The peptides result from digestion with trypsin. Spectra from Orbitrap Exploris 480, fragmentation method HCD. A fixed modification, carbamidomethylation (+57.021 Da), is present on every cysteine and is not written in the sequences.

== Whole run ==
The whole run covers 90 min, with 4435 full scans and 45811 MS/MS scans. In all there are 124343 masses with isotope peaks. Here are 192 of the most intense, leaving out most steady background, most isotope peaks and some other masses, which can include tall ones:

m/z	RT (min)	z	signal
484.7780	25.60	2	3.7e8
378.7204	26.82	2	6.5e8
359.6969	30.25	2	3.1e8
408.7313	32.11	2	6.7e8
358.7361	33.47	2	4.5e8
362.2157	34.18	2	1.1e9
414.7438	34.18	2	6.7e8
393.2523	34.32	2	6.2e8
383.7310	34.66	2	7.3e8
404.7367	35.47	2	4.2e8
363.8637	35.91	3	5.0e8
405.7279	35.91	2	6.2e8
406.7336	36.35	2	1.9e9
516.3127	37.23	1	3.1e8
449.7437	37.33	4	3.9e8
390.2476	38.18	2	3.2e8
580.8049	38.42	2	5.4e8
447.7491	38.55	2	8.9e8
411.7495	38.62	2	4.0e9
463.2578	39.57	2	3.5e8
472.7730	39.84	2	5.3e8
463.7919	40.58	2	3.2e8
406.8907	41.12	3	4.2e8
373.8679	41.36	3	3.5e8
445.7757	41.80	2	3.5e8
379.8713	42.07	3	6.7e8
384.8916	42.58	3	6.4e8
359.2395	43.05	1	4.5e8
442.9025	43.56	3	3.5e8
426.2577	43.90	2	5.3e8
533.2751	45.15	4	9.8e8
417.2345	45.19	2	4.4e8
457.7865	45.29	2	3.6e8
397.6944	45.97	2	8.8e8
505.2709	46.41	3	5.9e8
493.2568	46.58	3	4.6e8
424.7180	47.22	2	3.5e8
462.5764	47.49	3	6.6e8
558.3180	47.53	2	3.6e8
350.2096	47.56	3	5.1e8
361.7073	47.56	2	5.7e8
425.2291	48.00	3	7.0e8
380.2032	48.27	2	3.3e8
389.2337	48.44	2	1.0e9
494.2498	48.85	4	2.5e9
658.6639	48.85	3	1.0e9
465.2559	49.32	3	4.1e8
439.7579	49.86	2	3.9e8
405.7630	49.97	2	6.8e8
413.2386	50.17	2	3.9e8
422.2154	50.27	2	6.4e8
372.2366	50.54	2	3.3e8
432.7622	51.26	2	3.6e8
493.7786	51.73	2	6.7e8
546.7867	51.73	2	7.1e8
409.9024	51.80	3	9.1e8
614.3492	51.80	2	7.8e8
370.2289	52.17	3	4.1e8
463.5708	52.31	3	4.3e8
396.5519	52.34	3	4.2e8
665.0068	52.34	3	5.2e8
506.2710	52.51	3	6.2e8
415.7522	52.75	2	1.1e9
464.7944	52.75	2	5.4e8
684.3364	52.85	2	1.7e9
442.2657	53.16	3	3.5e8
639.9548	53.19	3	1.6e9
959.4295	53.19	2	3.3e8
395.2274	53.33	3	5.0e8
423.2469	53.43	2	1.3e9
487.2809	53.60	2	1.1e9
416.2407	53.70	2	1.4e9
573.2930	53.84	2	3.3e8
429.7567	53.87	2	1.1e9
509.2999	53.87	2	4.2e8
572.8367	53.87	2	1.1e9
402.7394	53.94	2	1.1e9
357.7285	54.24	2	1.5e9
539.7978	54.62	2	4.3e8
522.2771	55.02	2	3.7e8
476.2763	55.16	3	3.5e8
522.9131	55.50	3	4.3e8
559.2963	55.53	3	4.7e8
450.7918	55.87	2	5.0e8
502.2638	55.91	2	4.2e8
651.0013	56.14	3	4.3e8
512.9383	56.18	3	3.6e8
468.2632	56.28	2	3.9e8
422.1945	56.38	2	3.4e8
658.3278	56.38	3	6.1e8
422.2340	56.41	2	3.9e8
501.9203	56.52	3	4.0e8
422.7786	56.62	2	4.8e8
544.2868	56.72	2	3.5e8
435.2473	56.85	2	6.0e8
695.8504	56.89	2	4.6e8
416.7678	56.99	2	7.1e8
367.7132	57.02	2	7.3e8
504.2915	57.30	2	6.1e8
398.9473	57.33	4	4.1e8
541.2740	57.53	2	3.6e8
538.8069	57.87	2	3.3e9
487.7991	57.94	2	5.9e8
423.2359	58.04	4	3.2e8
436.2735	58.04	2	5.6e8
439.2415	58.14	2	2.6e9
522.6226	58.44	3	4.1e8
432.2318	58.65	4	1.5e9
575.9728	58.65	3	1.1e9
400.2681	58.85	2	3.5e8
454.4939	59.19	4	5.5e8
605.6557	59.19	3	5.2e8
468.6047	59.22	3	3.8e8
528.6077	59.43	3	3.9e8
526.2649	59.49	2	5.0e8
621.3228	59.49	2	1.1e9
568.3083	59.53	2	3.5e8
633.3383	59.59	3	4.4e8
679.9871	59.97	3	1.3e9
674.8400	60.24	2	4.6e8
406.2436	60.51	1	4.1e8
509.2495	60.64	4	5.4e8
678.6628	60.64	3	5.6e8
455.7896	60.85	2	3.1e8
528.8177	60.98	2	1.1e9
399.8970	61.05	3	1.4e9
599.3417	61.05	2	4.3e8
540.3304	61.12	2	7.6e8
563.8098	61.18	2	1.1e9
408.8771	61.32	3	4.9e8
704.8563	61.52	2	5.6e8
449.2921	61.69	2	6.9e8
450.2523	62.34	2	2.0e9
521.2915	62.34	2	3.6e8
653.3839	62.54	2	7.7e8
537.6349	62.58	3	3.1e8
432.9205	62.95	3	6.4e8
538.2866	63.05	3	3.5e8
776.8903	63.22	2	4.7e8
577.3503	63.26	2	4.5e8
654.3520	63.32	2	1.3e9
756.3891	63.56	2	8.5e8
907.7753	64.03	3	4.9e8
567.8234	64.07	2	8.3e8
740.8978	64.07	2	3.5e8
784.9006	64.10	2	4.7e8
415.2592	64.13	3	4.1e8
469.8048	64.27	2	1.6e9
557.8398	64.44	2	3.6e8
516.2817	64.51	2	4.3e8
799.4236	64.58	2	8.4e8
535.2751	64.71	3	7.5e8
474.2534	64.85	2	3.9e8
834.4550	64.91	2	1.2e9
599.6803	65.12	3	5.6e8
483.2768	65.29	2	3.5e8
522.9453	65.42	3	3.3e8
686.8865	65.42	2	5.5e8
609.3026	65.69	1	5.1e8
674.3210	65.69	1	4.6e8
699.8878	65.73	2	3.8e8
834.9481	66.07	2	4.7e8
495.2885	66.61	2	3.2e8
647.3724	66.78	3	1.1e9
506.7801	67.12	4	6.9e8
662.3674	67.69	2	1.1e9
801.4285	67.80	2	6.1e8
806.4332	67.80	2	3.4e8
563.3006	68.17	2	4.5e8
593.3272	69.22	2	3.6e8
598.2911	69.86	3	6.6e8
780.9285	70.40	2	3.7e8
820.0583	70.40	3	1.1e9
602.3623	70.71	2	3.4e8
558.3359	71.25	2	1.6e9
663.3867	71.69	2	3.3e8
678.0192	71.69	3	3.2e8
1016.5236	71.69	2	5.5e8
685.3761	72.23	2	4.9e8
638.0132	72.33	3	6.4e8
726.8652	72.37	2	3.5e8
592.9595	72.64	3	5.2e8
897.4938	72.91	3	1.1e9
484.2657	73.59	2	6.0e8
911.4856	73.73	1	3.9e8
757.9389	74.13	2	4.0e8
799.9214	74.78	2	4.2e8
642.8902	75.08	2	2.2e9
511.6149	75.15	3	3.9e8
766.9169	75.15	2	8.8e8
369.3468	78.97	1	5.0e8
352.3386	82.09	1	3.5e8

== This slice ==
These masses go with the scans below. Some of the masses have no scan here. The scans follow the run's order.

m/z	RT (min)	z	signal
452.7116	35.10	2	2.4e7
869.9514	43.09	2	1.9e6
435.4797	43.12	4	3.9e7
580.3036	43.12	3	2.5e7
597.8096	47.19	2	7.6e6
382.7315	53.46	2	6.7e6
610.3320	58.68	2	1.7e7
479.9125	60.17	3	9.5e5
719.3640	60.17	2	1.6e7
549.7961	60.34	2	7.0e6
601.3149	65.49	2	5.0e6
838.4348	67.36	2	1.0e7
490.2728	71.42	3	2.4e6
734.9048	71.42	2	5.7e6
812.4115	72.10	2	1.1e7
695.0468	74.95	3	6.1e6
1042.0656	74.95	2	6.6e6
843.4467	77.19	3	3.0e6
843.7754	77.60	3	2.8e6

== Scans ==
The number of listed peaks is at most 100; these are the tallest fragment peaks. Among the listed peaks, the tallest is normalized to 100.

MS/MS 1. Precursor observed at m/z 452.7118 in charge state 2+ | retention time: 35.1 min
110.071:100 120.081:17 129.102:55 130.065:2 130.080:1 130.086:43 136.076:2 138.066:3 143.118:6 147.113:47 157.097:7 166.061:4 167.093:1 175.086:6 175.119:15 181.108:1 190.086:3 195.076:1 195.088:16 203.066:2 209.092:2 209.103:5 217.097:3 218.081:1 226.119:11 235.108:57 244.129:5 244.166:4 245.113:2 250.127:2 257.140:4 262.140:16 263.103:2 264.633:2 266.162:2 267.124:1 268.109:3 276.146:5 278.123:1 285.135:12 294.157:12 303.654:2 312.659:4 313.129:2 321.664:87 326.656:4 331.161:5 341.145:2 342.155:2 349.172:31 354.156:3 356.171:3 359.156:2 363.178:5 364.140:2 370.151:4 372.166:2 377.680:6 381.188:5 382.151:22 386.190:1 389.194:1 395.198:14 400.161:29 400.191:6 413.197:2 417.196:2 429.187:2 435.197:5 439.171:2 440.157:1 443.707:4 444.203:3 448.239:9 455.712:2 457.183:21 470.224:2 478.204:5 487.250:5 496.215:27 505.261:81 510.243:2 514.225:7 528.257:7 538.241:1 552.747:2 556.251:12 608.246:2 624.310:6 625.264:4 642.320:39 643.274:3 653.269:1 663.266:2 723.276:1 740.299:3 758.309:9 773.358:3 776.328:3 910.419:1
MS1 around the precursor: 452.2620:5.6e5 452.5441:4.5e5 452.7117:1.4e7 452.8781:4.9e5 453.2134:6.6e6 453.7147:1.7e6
Putative peptide: DFHGVSDK
Probability: 99%
Peak annotations: 147.113 [y_1] | 262.140 [y_2] | 349.172 [y_3] | 448.239 [y_4] | 505.261 [y_5] | 642.320 [y_6] | 321.664 [y_6²⁺] | 395.198 [y_7²⁺] | 263.103 [b_2] | 400.161 [b_3] | 457.183 [b_4] | 556.251 [b_5] | 758.309 [b_7] | 129.102 [y_1-H2O] | 130.086 [y_1-NH3] | 244.129 [y_2-H2O] | 245.113 [y_2-NH3] | 331.161 [y_3-H2O] | 487.250 [y_5-H2O] | 624.310 [y_6-H2O] | 312.659 [y_6-H2O²⁺] | 386.190 [y_7-H2O²⁺] | 382.151 [b_3-H2O] | 439.171 [b_4-H2O] | 538.241 [b_5-H2O] | 740.299 [b_7-H2O] | 235.108 [a_2] | 372.166 [a_3] | 429.187 [a_4] | 528.257 [a_5] | 443.707 [precursor-H2O²⁺] | 444.203 [precursor-NH3²⁺] | 157.097 [int(GV)] | 167.093 [int(HG-CO)] | 195.088 [int(HG)] | 203.066 [int(SD)] | 257.140 [int(FH-CO)] | 285.135 [int(FH)] | 294.157 [int(HGV)] | 342.155 [int(FHG)] | 359.156 [int(GVSD)] | 381.188 [int(HGVS)] | 110.071 [imm H] | 120.081 [imm F]

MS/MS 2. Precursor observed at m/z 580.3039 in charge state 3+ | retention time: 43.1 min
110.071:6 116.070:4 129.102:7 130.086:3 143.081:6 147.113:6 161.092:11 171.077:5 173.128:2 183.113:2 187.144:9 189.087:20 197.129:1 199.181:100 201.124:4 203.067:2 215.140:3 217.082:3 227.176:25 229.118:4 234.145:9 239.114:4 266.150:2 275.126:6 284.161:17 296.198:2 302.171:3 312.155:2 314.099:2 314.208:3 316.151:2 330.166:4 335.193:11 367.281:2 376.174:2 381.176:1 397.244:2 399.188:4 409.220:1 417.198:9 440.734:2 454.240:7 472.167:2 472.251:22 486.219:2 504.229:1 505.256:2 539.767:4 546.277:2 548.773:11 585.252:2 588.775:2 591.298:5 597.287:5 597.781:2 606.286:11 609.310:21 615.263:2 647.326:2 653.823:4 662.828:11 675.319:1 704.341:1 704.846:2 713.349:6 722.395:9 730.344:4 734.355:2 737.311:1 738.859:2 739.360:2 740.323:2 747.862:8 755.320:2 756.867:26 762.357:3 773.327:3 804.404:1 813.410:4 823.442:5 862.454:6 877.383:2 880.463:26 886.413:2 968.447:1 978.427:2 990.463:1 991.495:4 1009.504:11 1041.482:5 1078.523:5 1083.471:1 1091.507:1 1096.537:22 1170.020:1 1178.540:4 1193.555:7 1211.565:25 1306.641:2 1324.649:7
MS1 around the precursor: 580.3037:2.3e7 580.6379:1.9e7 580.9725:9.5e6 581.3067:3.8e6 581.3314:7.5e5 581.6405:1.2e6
Putative peptide: IISTLDSEGTIHHTSK
Probability: 99%
Peak annotations: 147.113 [y_1] | 234.145 [y_2] | 335.193 [y_3] | 472.251 [y_4] | 609.310 [y_5] | 722.395 [y_6] | 823.442 [y_7] | 880.463 [y_8] | 440.734 [y_8²⁺] | 1009.504 [y_9] | 505.256 [y_9²⁺] | 1096.537 [y_10] | 548.773 [y_10²⁺] | 1211.565 [y_11] | 606.286 [y_11²⁺] | 1324.649 [y_12] | 662.828 [y_12²⁺] | 713.349 [y_13²⁺] | 756.867 [y_14²⁺] | 813.410 [y_15²⁺] | 227.176 [b_2] | 314.208 [b_3] | 129.102 [y_1-H2O] | 130.086 [y_1-NH3] | 454.240 [y_4-H2O] | 591.298 [y_5-H2O] | 862.454 [y_8-H2O] | 991.495 [y_9-H2O] | 1078.523 [y_10-H2O] | 539.767 [y_10-H2O²⁺] | 1193.555 [y_11-H2O] | 597.287 [y_11-H2O²⁺] | 1306.641 [y_12-H2O] | 653.823 [y_12-H2O²⁺] | 704.341 [y_13-H2O²⁺] | 747.862 [y_14-H2O²⁺] | 804.404 [y_15-H2O²⁺] | 296.198 [b_3-H2O] | 397.244 [b_4-H2O] | 199.181 [a_2] | 161.092 [int(ST-CO)] | 171.077 [int(ST-H2O)] | 173.128 [int(IS-CO)] | 183.113 [int(IS-H2O)] | 187.144 [int(TL-CO)] | 189.087 [int(ST)] | 197.129 [int(TL-H2O)] | 201.124 [int(IS)] | 203.067 [int(DS)] | 215.140 [int(TL)] | 217.082 [int(SE)] | 229.118 [int(LD)] | 239.114 [int(HT)] | 275.126 [int(HH)] | 284.161 [int(IST-H2O)] | 302.171 [int(IST)] | 312.155 [int(TLD-H2O)] | 316.151 [int(LDS)] | 330.166 [int(TLD)] | 376.174 [int(HHT)] | 409.220 [int(GTIH)] | 417.198 [int(STLD)] | 110.071 [imm H] | 704.846 [y_13-H2O²⁺ iso1]

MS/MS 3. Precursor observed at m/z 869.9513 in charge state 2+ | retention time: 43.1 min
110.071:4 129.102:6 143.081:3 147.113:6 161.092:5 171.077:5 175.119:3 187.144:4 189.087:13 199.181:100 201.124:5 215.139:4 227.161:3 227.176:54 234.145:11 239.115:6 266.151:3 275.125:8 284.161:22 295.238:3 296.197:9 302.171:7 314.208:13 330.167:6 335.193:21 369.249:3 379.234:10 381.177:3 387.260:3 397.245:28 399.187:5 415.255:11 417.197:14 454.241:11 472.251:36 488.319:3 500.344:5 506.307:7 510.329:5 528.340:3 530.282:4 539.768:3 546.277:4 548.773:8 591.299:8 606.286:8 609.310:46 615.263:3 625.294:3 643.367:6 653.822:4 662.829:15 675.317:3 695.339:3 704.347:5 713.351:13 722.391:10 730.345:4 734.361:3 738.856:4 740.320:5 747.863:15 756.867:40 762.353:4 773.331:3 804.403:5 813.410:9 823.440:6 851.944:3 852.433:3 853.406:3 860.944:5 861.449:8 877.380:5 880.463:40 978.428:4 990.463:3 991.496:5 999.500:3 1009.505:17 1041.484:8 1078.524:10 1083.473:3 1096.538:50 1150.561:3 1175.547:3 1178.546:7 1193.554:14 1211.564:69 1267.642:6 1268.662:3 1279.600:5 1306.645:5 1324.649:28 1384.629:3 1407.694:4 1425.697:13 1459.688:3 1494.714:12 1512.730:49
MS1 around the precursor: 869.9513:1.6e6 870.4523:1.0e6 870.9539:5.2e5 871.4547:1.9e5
The same neutral mass as scan 2, at another charge and at about the same time. The peaks in common include that scan's y_10²⁺, y_11, y_11²⁺, y_12, y_12²⁺, y_13²⁺, y_14²⁺ and y_15²⁺.
Putative peptide: IISTLDSEGTIHHTSK
Probability: 99%
Peak annotations: 147.113 [y_1] | 234.145 [y_2] | 335.193 [y_3] | 472.251 [y_4] | 609.310 [y_5] | 722.391 [y_6] | 823.440 [y_7] | 880.463 [y_8] | 1009.505 [y_9] | 1096.538 [y_10] | 548.773 [y_10²⁺] | 1211.564 [y_11] | 606.286 [y_11²⁺] | 1324.649 [y_12] | 662.829 [y_12²⁺] | 1425.697 [y_13] | 713.351 [y_13²⁺] | 1512.730 [y_14] | 756.867 [y_14²⁺] | 813.410 [y_15²⁺] | 227.176 [b_2] | 314.208 [b_3] | 415.255 [b_4] | 528.340 [b_5] | 643.367 [b_6] | 1267.642 [b_12] | 129.102 [y_1-H2O] | 454.241 [y_4-H2O] | 591.299 [y_5-H2O] | 991.496 [y_9-H2O] | 1078.524 [y_10-H2O] | 539.768 [y_10-H2O²⁺] | 1193.554 [y_11-H2O] | 1306.645 [y_12-H2O] | 653.822 [y_12-H2O²⁺] | 1407.694 [y_13-H2O] | 704.347 [y_13-H2O²⁺] | 1494.714 [y_14-H2O] | 747.863 [y_14-H2O²⁺] | 804.403 [y_15-H2O²⁺] | 296.197 [b_3-H2O] | 397.245 [b_4-H2O] | 510.329 [b_5-H2O] | 999.500 [b_10-H2O] | 199.181 [a_2] | 387.260 [a_4] | 500.344 [a_5] | 860.944 [precursor-H2O²⁺] | 161.092 [int(ST-CO)] | 171.077 [int(ST-H2O)] | 187.144 [int(TL-CO)] | 189.087 [int(ST)] | 201.124 [int(IS)] | 215.139 [int(TL)] | 239.115 [int(HT)] | 275.125 [int(HH)] | 284.161 [int(IST-H2O)] | 302.171 [int(IST)] | 330.167 [int(TLD)] | 417.197 [int(STLD)] | 110.071 [imm H] | 861.449 [precursor-H2O²⁺ iso1]

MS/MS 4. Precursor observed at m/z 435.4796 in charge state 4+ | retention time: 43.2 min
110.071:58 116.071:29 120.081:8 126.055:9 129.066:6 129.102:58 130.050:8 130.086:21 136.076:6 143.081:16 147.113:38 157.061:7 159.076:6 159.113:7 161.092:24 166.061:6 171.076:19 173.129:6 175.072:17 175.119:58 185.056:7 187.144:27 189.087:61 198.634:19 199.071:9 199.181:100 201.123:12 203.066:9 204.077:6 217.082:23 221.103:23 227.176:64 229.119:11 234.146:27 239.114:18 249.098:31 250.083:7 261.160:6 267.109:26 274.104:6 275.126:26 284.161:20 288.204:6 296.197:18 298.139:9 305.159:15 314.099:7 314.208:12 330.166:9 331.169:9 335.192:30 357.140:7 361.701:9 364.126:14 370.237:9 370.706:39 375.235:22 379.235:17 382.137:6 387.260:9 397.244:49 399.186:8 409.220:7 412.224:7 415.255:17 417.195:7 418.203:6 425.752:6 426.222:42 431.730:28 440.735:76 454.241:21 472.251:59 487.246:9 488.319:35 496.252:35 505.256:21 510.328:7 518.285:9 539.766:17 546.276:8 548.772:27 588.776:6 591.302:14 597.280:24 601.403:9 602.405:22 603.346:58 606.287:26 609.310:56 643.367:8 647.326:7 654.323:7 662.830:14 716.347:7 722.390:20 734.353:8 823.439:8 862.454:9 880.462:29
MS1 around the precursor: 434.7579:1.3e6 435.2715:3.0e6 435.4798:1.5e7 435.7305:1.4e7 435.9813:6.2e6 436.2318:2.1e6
Same neutral mass as scan 2, in a different charge state and at about the same time. The peaks in common include scan 2's y_6, y_7, y_8, y_8²⁺, y_9²⁺, y_10²⁺, y_11²⁺ and y_12²⁺.
Putative peptide: IISTLDSEGTIHHTSK
Probability: 99%
Peak annotations: 147.113 [y_1] | 234.146 [y_2] | 335.192 [y_3] | 472.251 [y_4] | 609.310 [y_5] | 305.159 [y_5²⁺] | 722.390 [y_6] | 361.701 [y_6²⁺] | 823.439 [y_7] | 412.224 [y_7²⁺] | 880.462 [y_8] | 440.735 [y_8²⁺] | 505.256 [y_9²⁺] | 548.772 [y_10²⁺] | 606.287 [y_11²⁺] | 662.830 [y_12²⁺] | 227.176 [b_2] | 314.208 [b_3] | 415.255 [b_4] | 643.367 [b_6] | 129.102 [y_1-H2O] | 130.086 [y_1-NH3] | 454.241 [y_4-H2O] | 591.302 [y_5-H2O] | 862.454 [y_8-H2O] | 431.730 [y_8-H2O²⁺] | 496.252 [y_9-H2O²⁺] | 539.766 [y_10-H2O²⁺] | 597.280 [y_11-H2O²⁺] | 296.197 [b_3-H2O] | 397.244 [b_4-H2O] | 510.328 [b_5-H2O] | 199.181 [a_2] | 387.260 [a_4] | 159.076 [int(GT)] | 161.092 [int(ST-CO)] | 171.076 [int(ST-H2O)] | 173.129 [int(IS-CO)] | 175.072 [int(DS-CO)] | 185.056 [int(DS-H2O)] | 189.087 [int(ST)] | 199.071 [int(SE-H2O)] | 201.123 [int(IS)] | 203.066 [int(DS)] | 217.082 [int(SE)] | 221.103 [int(HT-H2O)] | 229.119 [int(LD)] | 239.114 [int(HT)] | 274.104 [int(SEG)] | 275.126 [int(HH)] | 330.166 [int(TLD)] | 409.220 [int(GTIH)] | 417.195 [int(STLD)] | 110.071 [imm H]

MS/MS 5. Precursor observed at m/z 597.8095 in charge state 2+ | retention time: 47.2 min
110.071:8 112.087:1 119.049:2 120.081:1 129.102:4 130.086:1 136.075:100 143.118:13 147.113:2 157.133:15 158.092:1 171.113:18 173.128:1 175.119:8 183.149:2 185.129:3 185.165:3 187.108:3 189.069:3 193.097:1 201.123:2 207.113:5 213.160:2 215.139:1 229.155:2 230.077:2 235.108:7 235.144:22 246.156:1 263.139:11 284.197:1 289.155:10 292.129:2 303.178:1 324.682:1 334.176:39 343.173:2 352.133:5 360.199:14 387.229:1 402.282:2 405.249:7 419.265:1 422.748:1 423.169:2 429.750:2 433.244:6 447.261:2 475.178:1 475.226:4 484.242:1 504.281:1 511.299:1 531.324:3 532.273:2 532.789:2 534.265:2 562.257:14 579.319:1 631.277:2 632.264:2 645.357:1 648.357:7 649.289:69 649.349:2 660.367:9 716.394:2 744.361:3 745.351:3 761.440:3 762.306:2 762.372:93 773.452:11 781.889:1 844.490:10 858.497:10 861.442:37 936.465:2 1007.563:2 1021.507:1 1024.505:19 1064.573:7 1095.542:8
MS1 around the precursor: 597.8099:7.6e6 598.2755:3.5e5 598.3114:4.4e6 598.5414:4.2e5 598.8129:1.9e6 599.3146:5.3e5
Putative peptide: VAYVISSDNAR
Probability: 99%
Peak annotations: 175.119 [y_1] | 246.156 [y_2] | 360.199 [y_3] | 475.226 [y_4] | 562.257 [y_5] | 649.289 [y_6] | 762.372 [y_7] | 861.442 [y_8] | 1024.505 [y_9] | 1095.542 [y_10] | 171.113 [b_2] | 334.176 [b_3] | 433.244 [b_4] | 158.092 [y_1-NH3] | 343.173 [y_3-NH3] | 631.277 [y_6-H2O] | 632.264 [y_6-NH3] | 744.361 [y_7-H2O] | 745.351 [y_7-NH3] | 143.118 [a_2] | 405.249 [a_4] | 173.128 [int(IS-CO)] | 185.165 [int(VI-CO)] | 201.123 [int(IS)] | 207.113 [int(AY-CO)] | 213.160 [int(VI)] | 230.077 [int(DN)] | 235.108 [int(AY)] | 235.144 [int(YV-CO)] | 263.139 [int(YV)] | 447.261 [int(AYVI)] | 112.087 [imm R-NH3] | 136.075 [imm Y]

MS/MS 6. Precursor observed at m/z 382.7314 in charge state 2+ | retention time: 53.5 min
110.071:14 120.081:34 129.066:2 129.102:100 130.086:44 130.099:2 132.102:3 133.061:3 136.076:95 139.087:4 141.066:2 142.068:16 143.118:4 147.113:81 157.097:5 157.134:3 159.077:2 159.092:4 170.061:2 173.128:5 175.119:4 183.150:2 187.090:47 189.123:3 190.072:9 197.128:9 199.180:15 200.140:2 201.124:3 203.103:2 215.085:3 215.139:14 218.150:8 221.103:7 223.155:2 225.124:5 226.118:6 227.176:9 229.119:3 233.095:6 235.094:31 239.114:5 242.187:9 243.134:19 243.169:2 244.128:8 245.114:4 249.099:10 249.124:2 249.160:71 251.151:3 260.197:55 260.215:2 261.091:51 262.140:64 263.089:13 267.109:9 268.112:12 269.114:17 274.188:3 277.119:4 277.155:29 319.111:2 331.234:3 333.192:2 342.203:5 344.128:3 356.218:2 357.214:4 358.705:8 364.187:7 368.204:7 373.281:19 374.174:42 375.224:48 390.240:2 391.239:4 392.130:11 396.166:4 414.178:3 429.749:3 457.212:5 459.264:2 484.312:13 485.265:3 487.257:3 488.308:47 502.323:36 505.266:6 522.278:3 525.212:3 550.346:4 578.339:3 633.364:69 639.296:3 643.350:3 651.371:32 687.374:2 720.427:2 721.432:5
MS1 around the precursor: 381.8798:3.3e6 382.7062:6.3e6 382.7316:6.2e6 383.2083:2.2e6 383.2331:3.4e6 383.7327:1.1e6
Putative peptide: unidentified

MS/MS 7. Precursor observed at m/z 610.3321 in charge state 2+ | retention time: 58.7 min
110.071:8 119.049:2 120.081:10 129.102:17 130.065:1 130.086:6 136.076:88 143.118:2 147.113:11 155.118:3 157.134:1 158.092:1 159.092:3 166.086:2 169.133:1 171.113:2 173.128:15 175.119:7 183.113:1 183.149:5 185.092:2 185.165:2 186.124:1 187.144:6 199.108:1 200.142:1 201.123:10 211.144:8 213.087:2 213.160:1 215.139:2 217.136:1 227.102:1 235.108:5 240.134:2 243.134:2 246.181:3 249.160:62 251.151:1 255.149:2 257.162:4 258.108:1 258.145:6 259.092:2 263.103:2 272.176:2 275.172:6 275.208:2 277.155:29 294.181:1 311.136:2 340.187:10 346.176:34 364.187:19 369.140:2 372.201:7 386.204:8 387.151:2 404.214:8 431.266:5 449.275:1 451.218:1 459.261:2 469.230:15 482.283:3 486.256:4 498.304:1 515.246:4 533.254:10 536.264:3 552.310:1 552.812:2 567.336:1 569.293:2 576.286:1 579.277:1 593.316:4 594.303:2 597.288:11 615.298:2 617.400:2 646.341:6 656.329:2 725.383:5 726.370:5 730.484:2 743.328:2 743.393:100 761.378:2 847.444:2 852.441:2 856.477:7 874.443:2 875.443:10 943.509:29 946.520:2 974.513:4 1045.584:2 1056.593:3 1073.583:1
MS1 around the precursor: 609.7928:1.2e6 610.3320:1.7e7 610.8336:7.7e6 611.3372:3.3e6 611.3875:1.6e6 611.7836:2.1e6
Putative peptide: YLSIPLEEQK
Probability: 99%
Peak annotations: 147.113 [y_1] | 275.172 [y_2] | 404.214 [y_3] | 533.254 [y_4] | 646.341 [y_5] | 743.393 [y_6] | 372.201 [y_6²⁺] | 856.477 [y_7] | 943.509 [y_8] | 1056.593 [y_9] | 277.155 [b_2] | 364.187 [b_3] | 129.102 [y_1-H2O] | 130.086 [y_1-NH3] | 257.162 [y_2-H2O] | 258.145 [y_2-NH3] | 386.204 [y_3-H2O] | 515.246 [y_4-H2O] | 725.383 [y_6-H2O] | 726.370 [y_6-NH3] | 346.176 [b_3-H2O] | 459.261 [b_4-H2O] | 249.160 [a_2] | 173.128 [int(LS-CO)] | 183.113 [int(LS-H2O)] | 183.149 [int(IP-CO)] | 201.123 [int(LS)] | 211.144 [int(IP)] | 215.139 [int(LE-CO)] | 243.134 [int(LE)] | 258.108 [int(EQ)] | 259.092 [int(EE)] | 340.187 [int(PLE)] | 369.140 [int(EEQ-H2O)] | 387.151 [int(EEQ)] | 469.230 [int(PLEE)] | 597.288 [int(PLEEQ)] | 136.076 [imm Y]

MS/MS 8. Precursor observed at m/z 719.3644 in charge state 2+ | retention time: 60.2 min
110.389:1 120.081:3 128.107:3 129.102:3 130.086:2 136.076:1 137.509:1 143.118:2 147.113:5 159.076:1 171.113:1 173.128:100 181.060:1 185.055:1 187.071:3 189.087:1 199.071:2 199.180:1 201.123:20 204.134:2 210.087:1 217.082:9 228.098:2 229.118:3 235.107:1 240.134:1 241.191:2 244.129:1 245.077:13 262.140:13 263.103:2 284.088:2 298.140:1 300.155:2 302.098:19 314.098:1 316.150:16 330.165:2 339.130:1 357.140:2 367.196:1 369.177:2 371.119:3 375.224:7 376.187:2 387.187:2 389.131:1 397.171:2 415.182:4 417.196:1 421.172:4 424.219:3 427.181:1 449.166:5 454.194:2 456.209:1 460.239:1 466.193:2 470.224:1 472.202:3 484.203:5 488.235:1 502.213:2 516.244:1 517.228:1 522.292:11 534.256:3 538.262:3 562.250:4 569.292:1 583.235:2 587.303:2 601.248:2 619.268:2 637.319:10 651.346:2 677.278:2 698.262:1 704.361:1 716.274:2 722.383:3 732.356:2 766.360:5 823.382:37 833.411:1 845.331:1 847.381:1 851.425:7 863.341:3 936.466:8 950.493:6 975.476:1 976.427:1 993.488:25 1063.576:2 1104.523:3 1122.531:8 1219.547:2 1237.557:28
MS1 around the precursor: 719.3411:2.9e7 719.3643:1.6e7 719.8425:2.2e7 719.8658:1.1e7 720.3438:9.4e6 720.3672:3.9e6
Putative peptide: GTSELVEALNGYGK
Probability: 90%
Peak annotations: 147.113 [y_1] | 204.134 [y_2] | 367.196 [y_3] | 424.219 [y_4] | 538.262 [y_5] | 651.346 [y_6] | 722.383 [y_7] | 851.425 [y_8] | 950.493 [y_9] | 1063.576 [y_10] | 159.076 [b_2] | 488.235 [b_5] | 587.303 [b_6] | 129.102 [y_1-H2O] | 130.086 [y_1-NH3] | 833.411 [y_8-H2O] | 228.098 [b_3-H2O] | 357.140 [b_4-H2O] | 470.224 [b_5-H2O] | 569.292 [b_6-H2O] | 460.239 [a_5] | 136.076 [imm Y]
Likely co-fragmented peptide: SIDEGLGEDFIDK (2+), giving 201.123 [b_2] | 262.140 [y_2] | 316.150 [b_3] | 375.224 [y_3] | 502.213 [b_5] | 522.292 [y_4] | 637.319 [y_5] | 766.360 [y_6] | 823.382 [y_7] | 936.466 [y_8] | 993.488 [y_9] | 1122.531 [y_10] | 1237.557 [y_11]

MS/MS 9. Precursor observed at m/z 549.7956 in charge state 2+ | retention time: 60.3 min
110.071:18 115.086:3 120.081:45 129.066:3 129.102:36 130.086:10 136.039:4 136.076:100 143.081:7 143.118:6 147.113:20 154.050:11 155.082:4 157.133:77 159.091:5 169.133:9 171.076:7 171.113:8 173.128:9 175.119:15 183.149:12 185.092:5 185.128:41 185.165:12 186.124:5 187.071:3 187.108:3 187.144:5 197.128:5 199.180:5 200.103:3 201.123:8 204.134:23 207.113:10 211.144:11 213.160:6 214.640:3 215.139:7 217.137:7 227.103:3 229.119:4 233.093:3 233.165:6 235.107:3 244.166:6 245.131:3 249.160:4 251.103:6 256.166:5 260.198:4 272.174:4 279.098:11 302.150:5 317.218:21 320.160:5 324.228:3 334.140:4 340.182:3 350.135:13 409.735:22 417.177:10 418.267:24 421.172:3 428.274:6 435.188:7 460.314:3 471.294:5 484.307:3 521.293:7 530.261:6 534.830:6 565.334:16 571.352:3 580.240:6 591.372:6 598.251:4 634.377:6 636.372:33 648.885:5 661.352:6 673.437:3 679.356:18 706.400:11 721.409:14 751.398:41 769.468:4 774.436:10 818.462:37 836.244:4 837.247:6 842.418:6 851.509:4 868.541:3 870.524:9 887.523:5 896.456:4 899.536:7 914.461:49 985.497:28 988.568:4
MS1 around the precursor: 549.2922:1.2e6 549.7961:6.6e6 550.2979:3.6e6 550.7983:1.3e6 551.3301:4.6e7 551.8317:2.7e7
Putative peptide: LAYDAFTLGK
Probability: 99%
Peak annotations: 147.113 [y_1] | 204.134 [y_2] | 317.218 [y_3] | 418.267 [y_4] | 565.334 [y_5] | 636.372 [y_6] | 751.398 [y_7] | 914.461 [y_8] | 985.497 [y_9] | 185.128 [b_2] | 129.102 [y_1-H2O] | 130.086 [y_1-NH3] | 186.124 [y_2-H2O] | 187.108 [y_2-NH3] | 896.456 [y_8-H2O] | 157.133 [a_2] | 143.118 [int(LG-CO)] | 171.113 [int(LG)] | 187.071 [int(DA)] | 187.144 [int(TL-CO)] | 197.128 [int(TL-H2O)] | 207.113 [int(AY-CO)] | 215.139 [int(TL)] | 235.107 [int(AY)] | 251.103 [int(YD-CO)] | 279.098 [int(YD)] | 302.150 [int(AFT-H2O)] | 320.160 [int(AFT)] | 334.140 [int(DAF)] | 350.135 [int(AYD)] | 421.172 [int(AYDA)] | 435.188 [int(DAFT)] | 120.081 [imm F] | 136.076 [imm Y]

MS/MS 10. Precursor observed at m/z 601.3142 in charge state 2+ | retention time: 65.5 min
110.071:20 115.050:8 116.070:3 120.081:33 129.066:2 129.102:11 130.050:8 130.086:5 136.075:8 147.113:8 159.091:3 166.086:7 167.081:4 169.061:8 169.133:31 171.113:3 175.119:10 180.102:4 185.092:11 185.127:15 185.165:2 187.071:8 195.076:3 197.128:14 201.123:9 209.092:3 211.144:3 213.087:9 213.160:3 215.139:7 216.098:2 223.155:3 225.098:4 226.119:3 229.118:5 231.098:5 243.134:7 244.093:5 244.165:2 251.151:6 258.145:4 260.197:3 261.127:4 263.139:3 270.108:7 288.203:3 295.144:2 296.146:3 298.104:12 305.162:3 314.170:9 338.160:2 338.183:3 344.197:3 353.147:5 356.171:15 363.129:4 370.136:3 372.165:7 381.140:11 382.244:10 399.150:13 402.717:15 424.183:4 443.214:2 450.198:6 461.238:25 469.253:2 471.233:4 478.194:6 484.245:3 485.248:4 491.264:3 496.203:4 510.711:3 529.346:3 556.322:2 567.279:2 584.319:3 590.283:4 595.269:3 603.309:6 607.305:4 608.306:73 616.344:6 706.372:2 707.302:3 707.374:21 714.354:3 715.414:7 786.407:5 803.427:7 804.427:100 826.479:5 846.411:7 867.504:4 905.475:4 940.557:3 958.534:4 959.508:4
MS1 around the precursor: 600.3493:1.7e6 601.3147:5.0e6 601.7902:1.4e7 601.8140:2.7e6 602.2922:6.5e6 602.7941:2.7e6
Putative peptide: ELLGWADEIR
Probability: 90%
Peak annotations: 175.119 [y_1] | 288.203 [y_2] | 603.309 [y_5] | 846.411 [y_7] | 243.134 [b_2] | 215.139 [a_2] | 159.091 [imm W]

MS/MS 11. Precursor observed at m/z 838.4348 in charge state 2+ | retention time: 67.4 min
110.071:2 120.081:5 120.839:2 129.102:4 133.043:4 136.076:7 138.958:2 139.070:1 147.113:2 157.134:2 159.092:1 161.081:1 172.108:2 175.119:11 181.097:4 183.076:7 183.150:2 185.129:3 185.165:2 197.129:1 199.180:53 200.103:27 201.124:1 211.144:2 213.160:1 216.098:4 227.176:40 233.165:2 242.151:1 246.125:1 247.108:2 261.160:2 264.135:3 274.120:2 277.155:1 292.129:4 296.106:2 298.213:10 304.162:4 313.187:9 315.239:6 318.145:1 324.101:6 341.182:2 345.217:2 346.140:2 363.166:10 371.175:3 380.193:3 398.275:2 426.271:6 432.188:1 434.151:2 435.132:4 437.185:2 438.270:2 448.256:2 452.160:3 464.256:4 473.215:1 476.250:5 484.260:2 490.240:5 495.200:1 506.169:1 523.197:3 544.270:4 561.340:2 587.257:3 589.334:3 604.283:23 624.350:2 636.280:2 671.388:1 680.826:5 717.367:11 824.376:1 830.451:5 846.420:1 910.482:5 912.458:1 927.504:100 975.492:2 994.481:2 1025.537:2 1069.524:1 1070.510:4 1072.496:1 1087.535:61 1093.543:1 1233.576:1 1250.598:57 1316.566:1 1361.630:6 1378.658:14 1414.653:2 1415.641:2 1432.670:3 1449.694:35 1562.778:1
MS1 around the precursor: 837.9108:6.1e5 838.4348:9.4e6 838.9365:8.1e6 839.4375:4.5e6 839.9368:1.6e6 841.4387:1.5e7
Putative peptide: IIAQYCPLINWER
Probability: 99%
Peak annotations: 175.119 [y_1] | 304.162 [y_2] | 490.240 [y_3] | 604.283 [y_4] | 717.367 [y_5] | 830.451 [y_6] | 927.504 [y_7] | 464.256 [y_7²⁺] | 1087.535 [y_8] | 544.270 [y_8²⁺] | 1250.598 [y_9] | 1378.658 [y_10] | 1449.694 [y_11] | 1562.778 [y_12] | 227.176 [b_2] | 298.213 [b_3] | 426.271 [b_4] | 589.334 [b_5] | 846.420 [b_7] | 473.215 [y_3-NH3] | 587.257 [y_4-NH3] | 910.482 [y_7-NH3] | 1069.524 [y_8-H2O] | 1070.510 [y_8-NH3] | 1233.576 [y_9-NH3] | 1361.630 [y_10-NH3] | 680.826 [y_10-H2O²⁺] | 1432.670 [y_11-NH3] | 199.180 [a_2] | 398.275 [a_4] | 561.340 [a_5] | 157.134 [int(IA-CO)] | 172.108 [int(AQ-CO)] | 183.150 [int(PL-CO)] | 185.129 [int(IA)] | 200.103 [int(AQ)] | 211.144 [int(PL)] | 264.135 [int(QY-CO)] | 292.129 [int(QY)] | 296.106 [int(YC-CO)] | 313.187 [int(IAQ)] | 324.101 [int(YC)] | 363.166 [int(AQY)] | 371.175 [int(CPL)] | 438.270 [int(PLIN)] | 452.160 [int(QYC)] | 476.250 [int(IAQY)] | 484.260 [int(CPLI)] | 523.197 [int(AQYC)] | 624.350 [int(PLINW)] | 133.043 [imm C(cam)] | 136.076 [imm Y] | 159.092 [imm W]

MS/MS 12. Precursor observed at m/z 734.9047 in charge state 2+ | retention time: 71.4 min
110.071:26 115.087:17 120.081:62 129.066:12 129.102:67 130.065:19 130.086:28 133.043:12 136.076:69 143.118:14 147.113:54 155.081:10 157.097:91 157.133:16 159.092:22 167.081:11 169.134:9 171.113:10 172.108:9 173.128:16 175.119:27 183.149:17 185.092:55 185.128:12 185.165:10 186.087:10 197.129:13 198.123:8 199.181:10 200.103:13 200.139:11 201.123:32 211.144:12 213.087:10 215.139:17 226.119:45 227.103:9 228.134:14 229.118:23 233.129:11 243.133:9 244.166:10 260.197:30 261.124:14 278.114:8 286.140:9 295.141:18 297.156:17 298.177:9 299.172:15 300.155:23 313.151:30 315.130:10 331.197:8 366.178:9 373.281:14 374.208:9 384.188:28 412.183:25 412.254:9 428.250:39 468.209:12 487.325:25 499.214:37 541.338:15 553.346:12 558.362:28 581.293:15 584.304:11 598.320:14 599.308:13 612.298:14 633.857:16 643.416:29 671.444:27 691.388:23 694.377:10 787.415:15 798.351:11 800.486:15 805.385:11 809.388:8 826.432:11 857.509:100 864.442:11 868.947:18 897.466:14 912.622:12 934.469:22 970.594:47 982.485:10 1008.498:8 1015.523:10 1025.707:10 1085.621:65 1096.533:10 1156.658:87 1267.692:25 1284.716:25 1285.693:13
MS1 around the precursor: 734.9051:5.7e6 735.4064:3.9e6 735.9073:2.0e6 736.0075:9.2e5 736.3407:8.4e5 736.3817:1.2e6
Putative peptide: SPQADLGELANLIK
Probability: 99%
Peak annotations: 147.113 [y_1] | 260.197 [y_2] | 373.281 [y_3] | 487.325 [y_4] | 558.362 [y_5] | 671.444 [y_6] | 800.486 [y_7] | 857.509 [y_8] | 970.594 [y_9] | 1085.621 [y_10] | 1156.658 [y_11] | 1284.716 [y_12] | 691.388 [y_13²⁺] | 185.092 [b_2] | 313.151 [b_3] | 384.188 [b_4] | 499.214 [b_5] | 612.298 [b_6] | 982.485 [b_10] | 1096.533 [b_11] | 129.102 [y_1-H2O] | 130.086 [y_1-NH3] | 541.338 [y_5-NH3] | 1267.692 [y_12-NH3] | 633.857 [y_12-H2O²⁺] | 167.081 [b_2-H2O] | 295.141 [b_3-H2O] | 366.178 [b_4-H2O] | 157.097 [a_2] | 584.304 [a_6] | 143.118 [int(LG-CO)] | 157.133 [int(LA-CO)] | 171.113 [int(LG)] | 172.108 [int(QA-CO)] | 185.128 [int(LA)] | 186.087 [int(AN)] | 198.123 [int(PQ-CO)] | 200.103 [int(QA)] | 200.139 [int(NL-CO)] | 201.123 [int(DL-CO)] | 215.139 [int(EL-CO)] | 226.119 [int(PQ)] | 228.134 [int(NL)] | 229.118 [int(DL)] | 243.133 [int(EL)] | 286.140 [int(DLG)] | 297.156 [int(PQA)] | 299.172 [int(LAN)] | 300.155 [int(ADL)] | 315.130 [int(QAD)] | 412.183 [int(PQAD)] | 412.254 [int(LANL)]

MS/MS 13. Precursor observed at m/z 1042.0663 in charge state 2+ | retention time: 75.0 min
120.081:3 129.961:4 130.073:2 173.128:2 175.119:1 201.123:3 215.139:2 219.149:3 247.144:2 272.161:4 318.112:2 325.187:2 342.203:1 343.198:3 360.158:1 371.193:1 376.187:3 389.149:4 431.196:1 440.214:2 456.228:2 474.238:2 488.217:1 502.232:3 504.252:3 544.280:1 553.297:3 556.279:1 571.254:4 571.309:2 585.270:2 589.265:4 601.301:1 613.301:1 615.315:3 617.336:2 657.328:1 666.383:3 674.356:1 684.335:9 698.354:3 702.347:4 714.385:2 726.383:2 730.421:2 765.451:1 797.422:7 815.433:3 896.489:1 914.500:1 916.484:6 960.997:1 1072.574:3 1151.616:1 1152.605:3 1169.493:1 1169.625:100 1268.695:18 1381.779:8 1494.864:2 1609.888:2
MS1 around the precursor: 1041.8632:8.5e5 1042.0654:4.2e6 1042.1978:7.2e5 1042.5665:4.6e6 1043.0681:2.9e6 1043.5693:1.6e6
Putative peptide: TVAAMDLLVPGVGEIIGGSQR
Probability: 99%
Peak annotations: 175.119 [y_1] | 504.252 [y_5] | 617.336 [y_6] | 730.421 [y_7] | 916.484 [y_9] | 1072.574 [y_11] | 1169.625 [y_12] | 1268.695 [y_13] | 1381.779 [y_14] | 1494.864 [y_15] | 1609.888 [y_16] | 201.123 [b_2] | 272.161 [b_3] | 343.198 [b_4] | 474.238 [b_5] | 589.265 [b_6] | 702.347 [b_7] | 815.433 [b_8] | 914.500 [b_9] | 1151.616 [y_12-H2O] | 1152.605 [y_12-NH3] | 325.187 [b_4-H2O] | 456.228 [b_5-H2O] | 571.254 [b_6-H2O] | 684.335 [b_7-H2O] | 797.422 [b_8-H2O] | 896.489 [b_9-H2O] | 173.128 [a_2] | 674.356 [a_7] | 318.112 [int(AMD)] | 342.203 [int(DLL)] | 360.158 [int(MDL)] | 389.149 [int(AAMD)] | 431.196 [int(AMDL)] | 440.214 [int(PGVGE)] | 553.297 [int(PGVGEI)]

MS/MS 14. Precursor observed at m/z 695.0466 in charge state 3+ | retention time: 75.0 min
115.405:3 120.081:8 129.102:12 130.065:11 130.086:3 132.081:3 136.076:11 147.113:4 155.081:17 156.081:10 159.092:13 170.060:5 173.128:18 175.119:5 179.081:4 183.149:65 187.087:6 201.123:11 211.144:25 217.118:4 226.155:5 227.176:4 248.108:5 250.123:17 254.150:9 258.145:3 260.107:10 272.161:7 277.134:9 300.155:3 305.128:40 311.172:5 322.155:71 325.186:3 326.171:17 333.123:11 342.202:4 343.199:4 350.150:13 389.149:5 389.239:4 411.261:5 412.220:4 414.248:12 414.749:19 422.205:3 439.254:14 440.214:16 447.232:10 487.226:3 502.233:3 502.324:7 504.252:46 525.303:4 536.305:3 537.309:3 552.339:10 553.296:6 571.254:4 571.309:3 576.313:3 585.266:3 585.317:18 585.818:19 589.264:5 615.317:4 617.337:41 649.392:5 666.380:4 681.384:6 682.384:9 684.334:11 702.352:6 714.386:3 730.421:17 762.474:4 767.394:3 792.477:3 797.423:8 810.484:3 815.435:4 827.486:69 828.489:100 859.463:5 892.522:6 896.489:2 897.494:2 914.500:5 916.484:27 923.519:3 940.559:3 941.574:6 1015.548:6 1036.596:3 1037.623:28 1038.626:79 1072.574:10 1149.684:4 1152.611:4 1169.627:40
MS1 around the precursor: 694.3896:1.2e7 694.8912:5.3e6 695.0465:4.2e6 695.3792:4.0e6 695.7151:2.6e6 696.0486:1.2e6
The same neutral mass as scan 13, in a different charge state and at about the same time. The peaks in common include scan 13's b_9, y_1, y_5, y_6, y_7, y_9, y_11 and y_12.
Putative peptide: TVAAMDLLVPGVGEIIGGSQR
Probability: 99%
Peak annotations: 175.119 [y_1] | 447.232 [y_4] | 504.252 [y_5] | 617.337 [y_6] | 730.421 [y_7] | 859.463 [y_8] | 916.484 [y_9] | 1015.548 [y_10] | 1072.574 [y_11] | 1169.627 [y_12] | 585.317 [y_12²⁺] | 201.123 [b_2] | 272.161 [b_3] | 343.199 [b_4] | 589.264 [b_6] | 702.352 [b_7] | 815.435 [b_8] | 914.500 [b_9] | 487.226 [y_5-NH3] | 1152.611 [y_12-NH3] | 576.313 [y_12-H2O²⁺] | 682.384 [y_14-H2O²⁺] | 254.150 [b_3-H2O] | 325.186 [b_4-H2O] | 571.254 [b_6-H2O] | 684.334 [b_7-H2O] | 797.423 [b_8-H2O] | 896.489 [b_9-H2O] | 173.128 [a_2] | 300.155 [int(GEI)] | 311.172 [int(PGVG)] | 342.202 [int(DLL)] | 389.149 [int(AAMD)] | 440.214 [int(PGVGE)] | 553.296 [int(PGVGEI)] | 585.818 [y_12²⁺ iso1] | 897.494 [b_9-H2O iso1]
Likely co-fragmented peptide: KIIIMPLFLFR (2+), giving 792.477 [y_6] | 923.519 [y_7] | 1036.596 [y_8] | 1149.684 [y_9]

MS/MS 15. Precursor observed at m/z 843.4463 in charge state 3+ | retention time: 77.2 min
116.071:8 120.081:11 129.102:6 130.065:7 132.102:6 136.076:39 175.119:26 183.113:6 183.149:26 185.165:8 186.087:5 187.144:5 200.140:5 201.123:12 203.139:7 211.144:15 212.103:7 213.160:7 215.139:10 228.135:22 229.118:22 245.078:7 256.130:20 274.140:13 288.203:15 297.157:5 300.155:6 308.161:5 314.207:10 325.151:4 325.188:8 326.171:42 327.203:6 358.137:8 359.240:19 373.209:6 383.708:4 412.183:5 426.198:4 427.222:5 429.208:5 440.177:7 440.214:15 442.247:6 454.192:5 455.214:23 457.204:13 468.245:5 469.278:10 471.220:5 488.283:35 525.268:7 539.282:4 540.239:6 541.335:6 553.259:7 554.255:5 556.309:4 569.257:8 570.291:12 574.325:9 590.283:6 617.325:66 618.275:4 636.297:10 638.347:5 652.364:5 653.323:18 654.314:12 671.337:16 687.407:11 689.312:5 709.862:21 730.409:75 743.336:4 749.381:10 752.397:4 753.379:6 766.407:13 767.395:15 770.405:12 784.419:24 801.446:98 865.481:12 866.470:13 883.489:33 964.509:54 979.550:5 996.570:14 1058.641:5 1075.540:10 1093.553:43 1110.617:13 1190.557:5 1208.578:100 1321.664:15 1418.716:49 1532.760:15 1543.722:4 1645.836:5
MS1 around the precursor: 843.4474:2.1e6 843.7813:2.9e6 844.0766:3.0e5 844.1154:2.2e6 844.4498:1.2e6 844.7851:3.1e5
Putative peptide: IDANGVTLVINPLDEYAIEEALR
Probability: 99%
Peak annotations: 175.119 [y_1] | 288.203 [y_2] | 359.240 [y_3] | 488.283 [y_4] | 617.325 [y_5] | 730.409 [y_6] | 801.446 [y_7] | 964.509 [y_8] | 1093.553 [y_9] | 1208.578 [y_10] | 1321.664 [y_11] | 1418.716 [y_12] | 709.862 [y_12²⁺] | 1532.760 [y_13] | 1645.836 [y_14] | 229.118 [b_2] | 300.155 [b_3] | 471.220 [b_5] | 570.291 [b_6] | 671.337 [b_7] | 784.419 [b_8] | 883.489 [b_9] | 996.570 [b_10] | 1110.617 [b_11] | 1075.540 [y_9-H2O] | 454.192 [b_5-NH3] | 553.259 [b_6-NH3] | 653.323 [b_7-H2O] | 654.314 [b_7-NH3] | 766.407 [b_8-H2O] | 767.395 [b_8-NH3] | 865.481 [b_9-H2O] | 866.470 [b_9-NH3] | 979.550 [b_10-NH3] | 201.123 [a_2] | 183.149 [int(PL-CO)] | 185.165 [int(LV-CO)] | 186.087 [int(AN)] | 187.144 [int(TL-CO)] | 200.140 [int(IN-CO)] | 211.144 [int(PL)] | 212.103 [int(NP)] | 213.160 [int(LV)] | 215.139 [int(TL)] | 228.135 [int(IN)] | 245.078 [int(DE)] | 314.207 [int(VTL)] | 325.188 [int(INP)] | 326.171 [int(PLD)] | 327.203 [int(VIN)] | 358.137 [int(DANG)] | 440.214 [int(NPLD)] | 455.214 [int(PLDE)] | 618.275 [int(PLDEY)] | 689.312 [int(PLDEYA)] | 136.076 [imm Y]

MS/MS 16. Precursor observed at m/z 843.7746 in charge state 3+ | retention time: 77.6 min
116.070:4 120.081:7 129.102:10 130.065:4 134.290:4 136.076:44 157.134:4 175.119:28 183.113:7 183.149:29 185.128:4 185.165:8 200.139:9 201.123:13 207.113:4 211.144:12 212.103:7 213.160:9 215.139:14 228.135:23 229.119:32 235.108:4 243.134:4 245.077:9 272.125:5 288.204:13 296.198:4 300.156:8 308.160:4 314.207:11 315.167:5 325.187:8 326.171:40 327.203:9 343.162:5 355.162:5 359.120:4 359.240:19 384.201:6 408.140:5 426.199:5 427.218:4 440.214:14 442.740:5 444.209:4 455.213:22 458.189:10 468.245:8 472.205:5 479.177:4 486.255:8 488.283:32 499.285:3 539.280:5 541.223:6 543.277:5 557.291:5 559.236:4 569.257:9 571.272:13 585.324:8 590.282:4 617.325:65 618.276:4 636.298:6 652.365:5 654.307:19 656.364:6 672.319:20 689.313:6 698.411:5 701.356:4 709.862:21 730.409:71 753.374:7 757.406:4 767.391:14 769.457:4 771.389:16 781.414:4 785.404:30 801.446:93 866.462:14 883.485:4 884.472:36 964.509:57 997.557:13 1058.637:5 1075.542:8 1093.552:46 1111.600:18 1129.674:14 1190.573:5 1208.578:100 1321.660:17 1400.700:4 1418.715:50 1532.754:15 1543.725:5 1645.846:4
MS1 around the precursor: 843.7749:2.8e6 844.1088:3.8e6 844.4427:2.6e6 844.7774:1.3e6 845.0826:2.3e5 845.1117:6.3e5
Relative to scan 15, the neutral mass is about 0.98 Da heavier. The peaks in common include scan 15's y_8, y_9, y_10, y_11, y_12, y_12²⁺, y_13 and y_14. Moved by the same mass: that scan's b_5 to 472.205, b_6 to 571.272, b_7 to 672.319, b_8 to 785.404, b_9 to 884.472.
Putative peptide: IDAN[Deamidated]GVTLVINPLDEYAIEEALR
Probability: 98%
Peak annotations: 175.119 [y_1] | 288.204 [y_2] | 359.240 [y_3] | 488.283 [y_4] | 617.325 [y_5] | 730.409 [y_6] | 801.446 [y_7] | 964.509 [y_8] | 1093.552 [y_9] | 1208.578 [y_10] | 1321.660 [y_11] | 1418.715 [y_12] | 709.862 [y_12²⁺] | 1532.754 [y_13] | 1645.846 [y_14] | 229.119 [b_2] | 300.156 [b_3] | 472.205 [b_5] | 571.272 [b_6] | 672.319 [b_7] | 785.404 [b_8] | 884.472 [b_9] | 997.557 [b_10] | 1111.600 [b_11] | 1075.542 [y_9-H2O] | 1190.573 [y_10-H2O] | 1400.700 [y_12-H2O] | 654.307 [b_7-H2O] | 767.391 [b_8-H2O] | 866.462 [b_9-H2O] | 201.123 [a_2] | 444.209 [a_5] | 543.277 [a_6] | 757.406 [a_8] | 157.134 [int(AI-CO)] | 183.149 [int(PL-CO)] | 185.128 [int(AI)] | 185.165 [int(LV-CO)] | 200.139 [int(IN-CO)] | 207.113 [int(YA-CO)] | 211.144 [int(PL)] | 212.103 [int(NP)] | 213.160 [int(LV)] | 215.139 [int(TL)] | 228.135 [int(IN)] | 235.108 [int(YA)] | 243.134 [int(IE)] | 245.077 [int(DE)] | 272.125 [int(N[Deamidated]GV)] | 296.198 [int(VTL-H2O)] | 314.207 [int(VTL)] | 325.187 [int(INP)] | 326.171 [int(PLD)] | 327.203 [int(VIN)] | 343.162 [int(AN[Deamidated]GV)] | 359.120 [int(DAN[Deamidated]G)] | 408.140 [int(DEY)] | 440.214 [int(NPLD)] | 455.213 [int(PLDE)] | 479.177 [int(DEYA)] | 618.276 [int(PLDEY)] | 689.313 [int(PLDEYA)] | 136.076 [imm Y]

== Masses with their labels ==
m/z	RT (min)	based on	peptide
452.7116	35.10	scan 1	DFHGVSDK
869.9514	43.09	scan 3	IISTLDSEGTIHHTSK
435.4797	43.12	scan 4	IISTLDSEGTIHHTSK
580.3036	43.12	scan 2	IISTLDSEGTIHHTSK
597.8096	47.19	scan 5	VAYVISSDNAR
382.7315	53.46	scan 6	unknown
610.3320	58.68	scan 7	YLSIPLEEQK
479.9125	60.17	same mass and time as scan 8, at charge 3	GTSELVEALNGYGK
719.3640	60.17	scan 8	GTSELVEALNGYGK
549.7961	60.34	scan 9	LAYDAFTLGK
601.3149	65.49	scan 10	ELLGWADEIR
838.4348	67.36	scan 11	IIAQYCPLINWER
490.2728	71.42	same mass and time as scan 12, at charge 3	SPQADLGELANLIK
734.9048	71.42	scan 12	SPQADLGELANLIK
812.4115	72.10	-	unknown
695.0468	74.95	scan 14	TVAAMDLLVPGVGEIIGGSQR
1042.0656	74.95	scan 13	TVAAMDLLVPGVGEIIGGSQR
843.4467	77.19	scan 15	IDANGVTLVINPLDEYAIEEALR
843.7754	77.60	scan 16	IDAN[Deamidated]GVTLVINPLDEYAIEEALR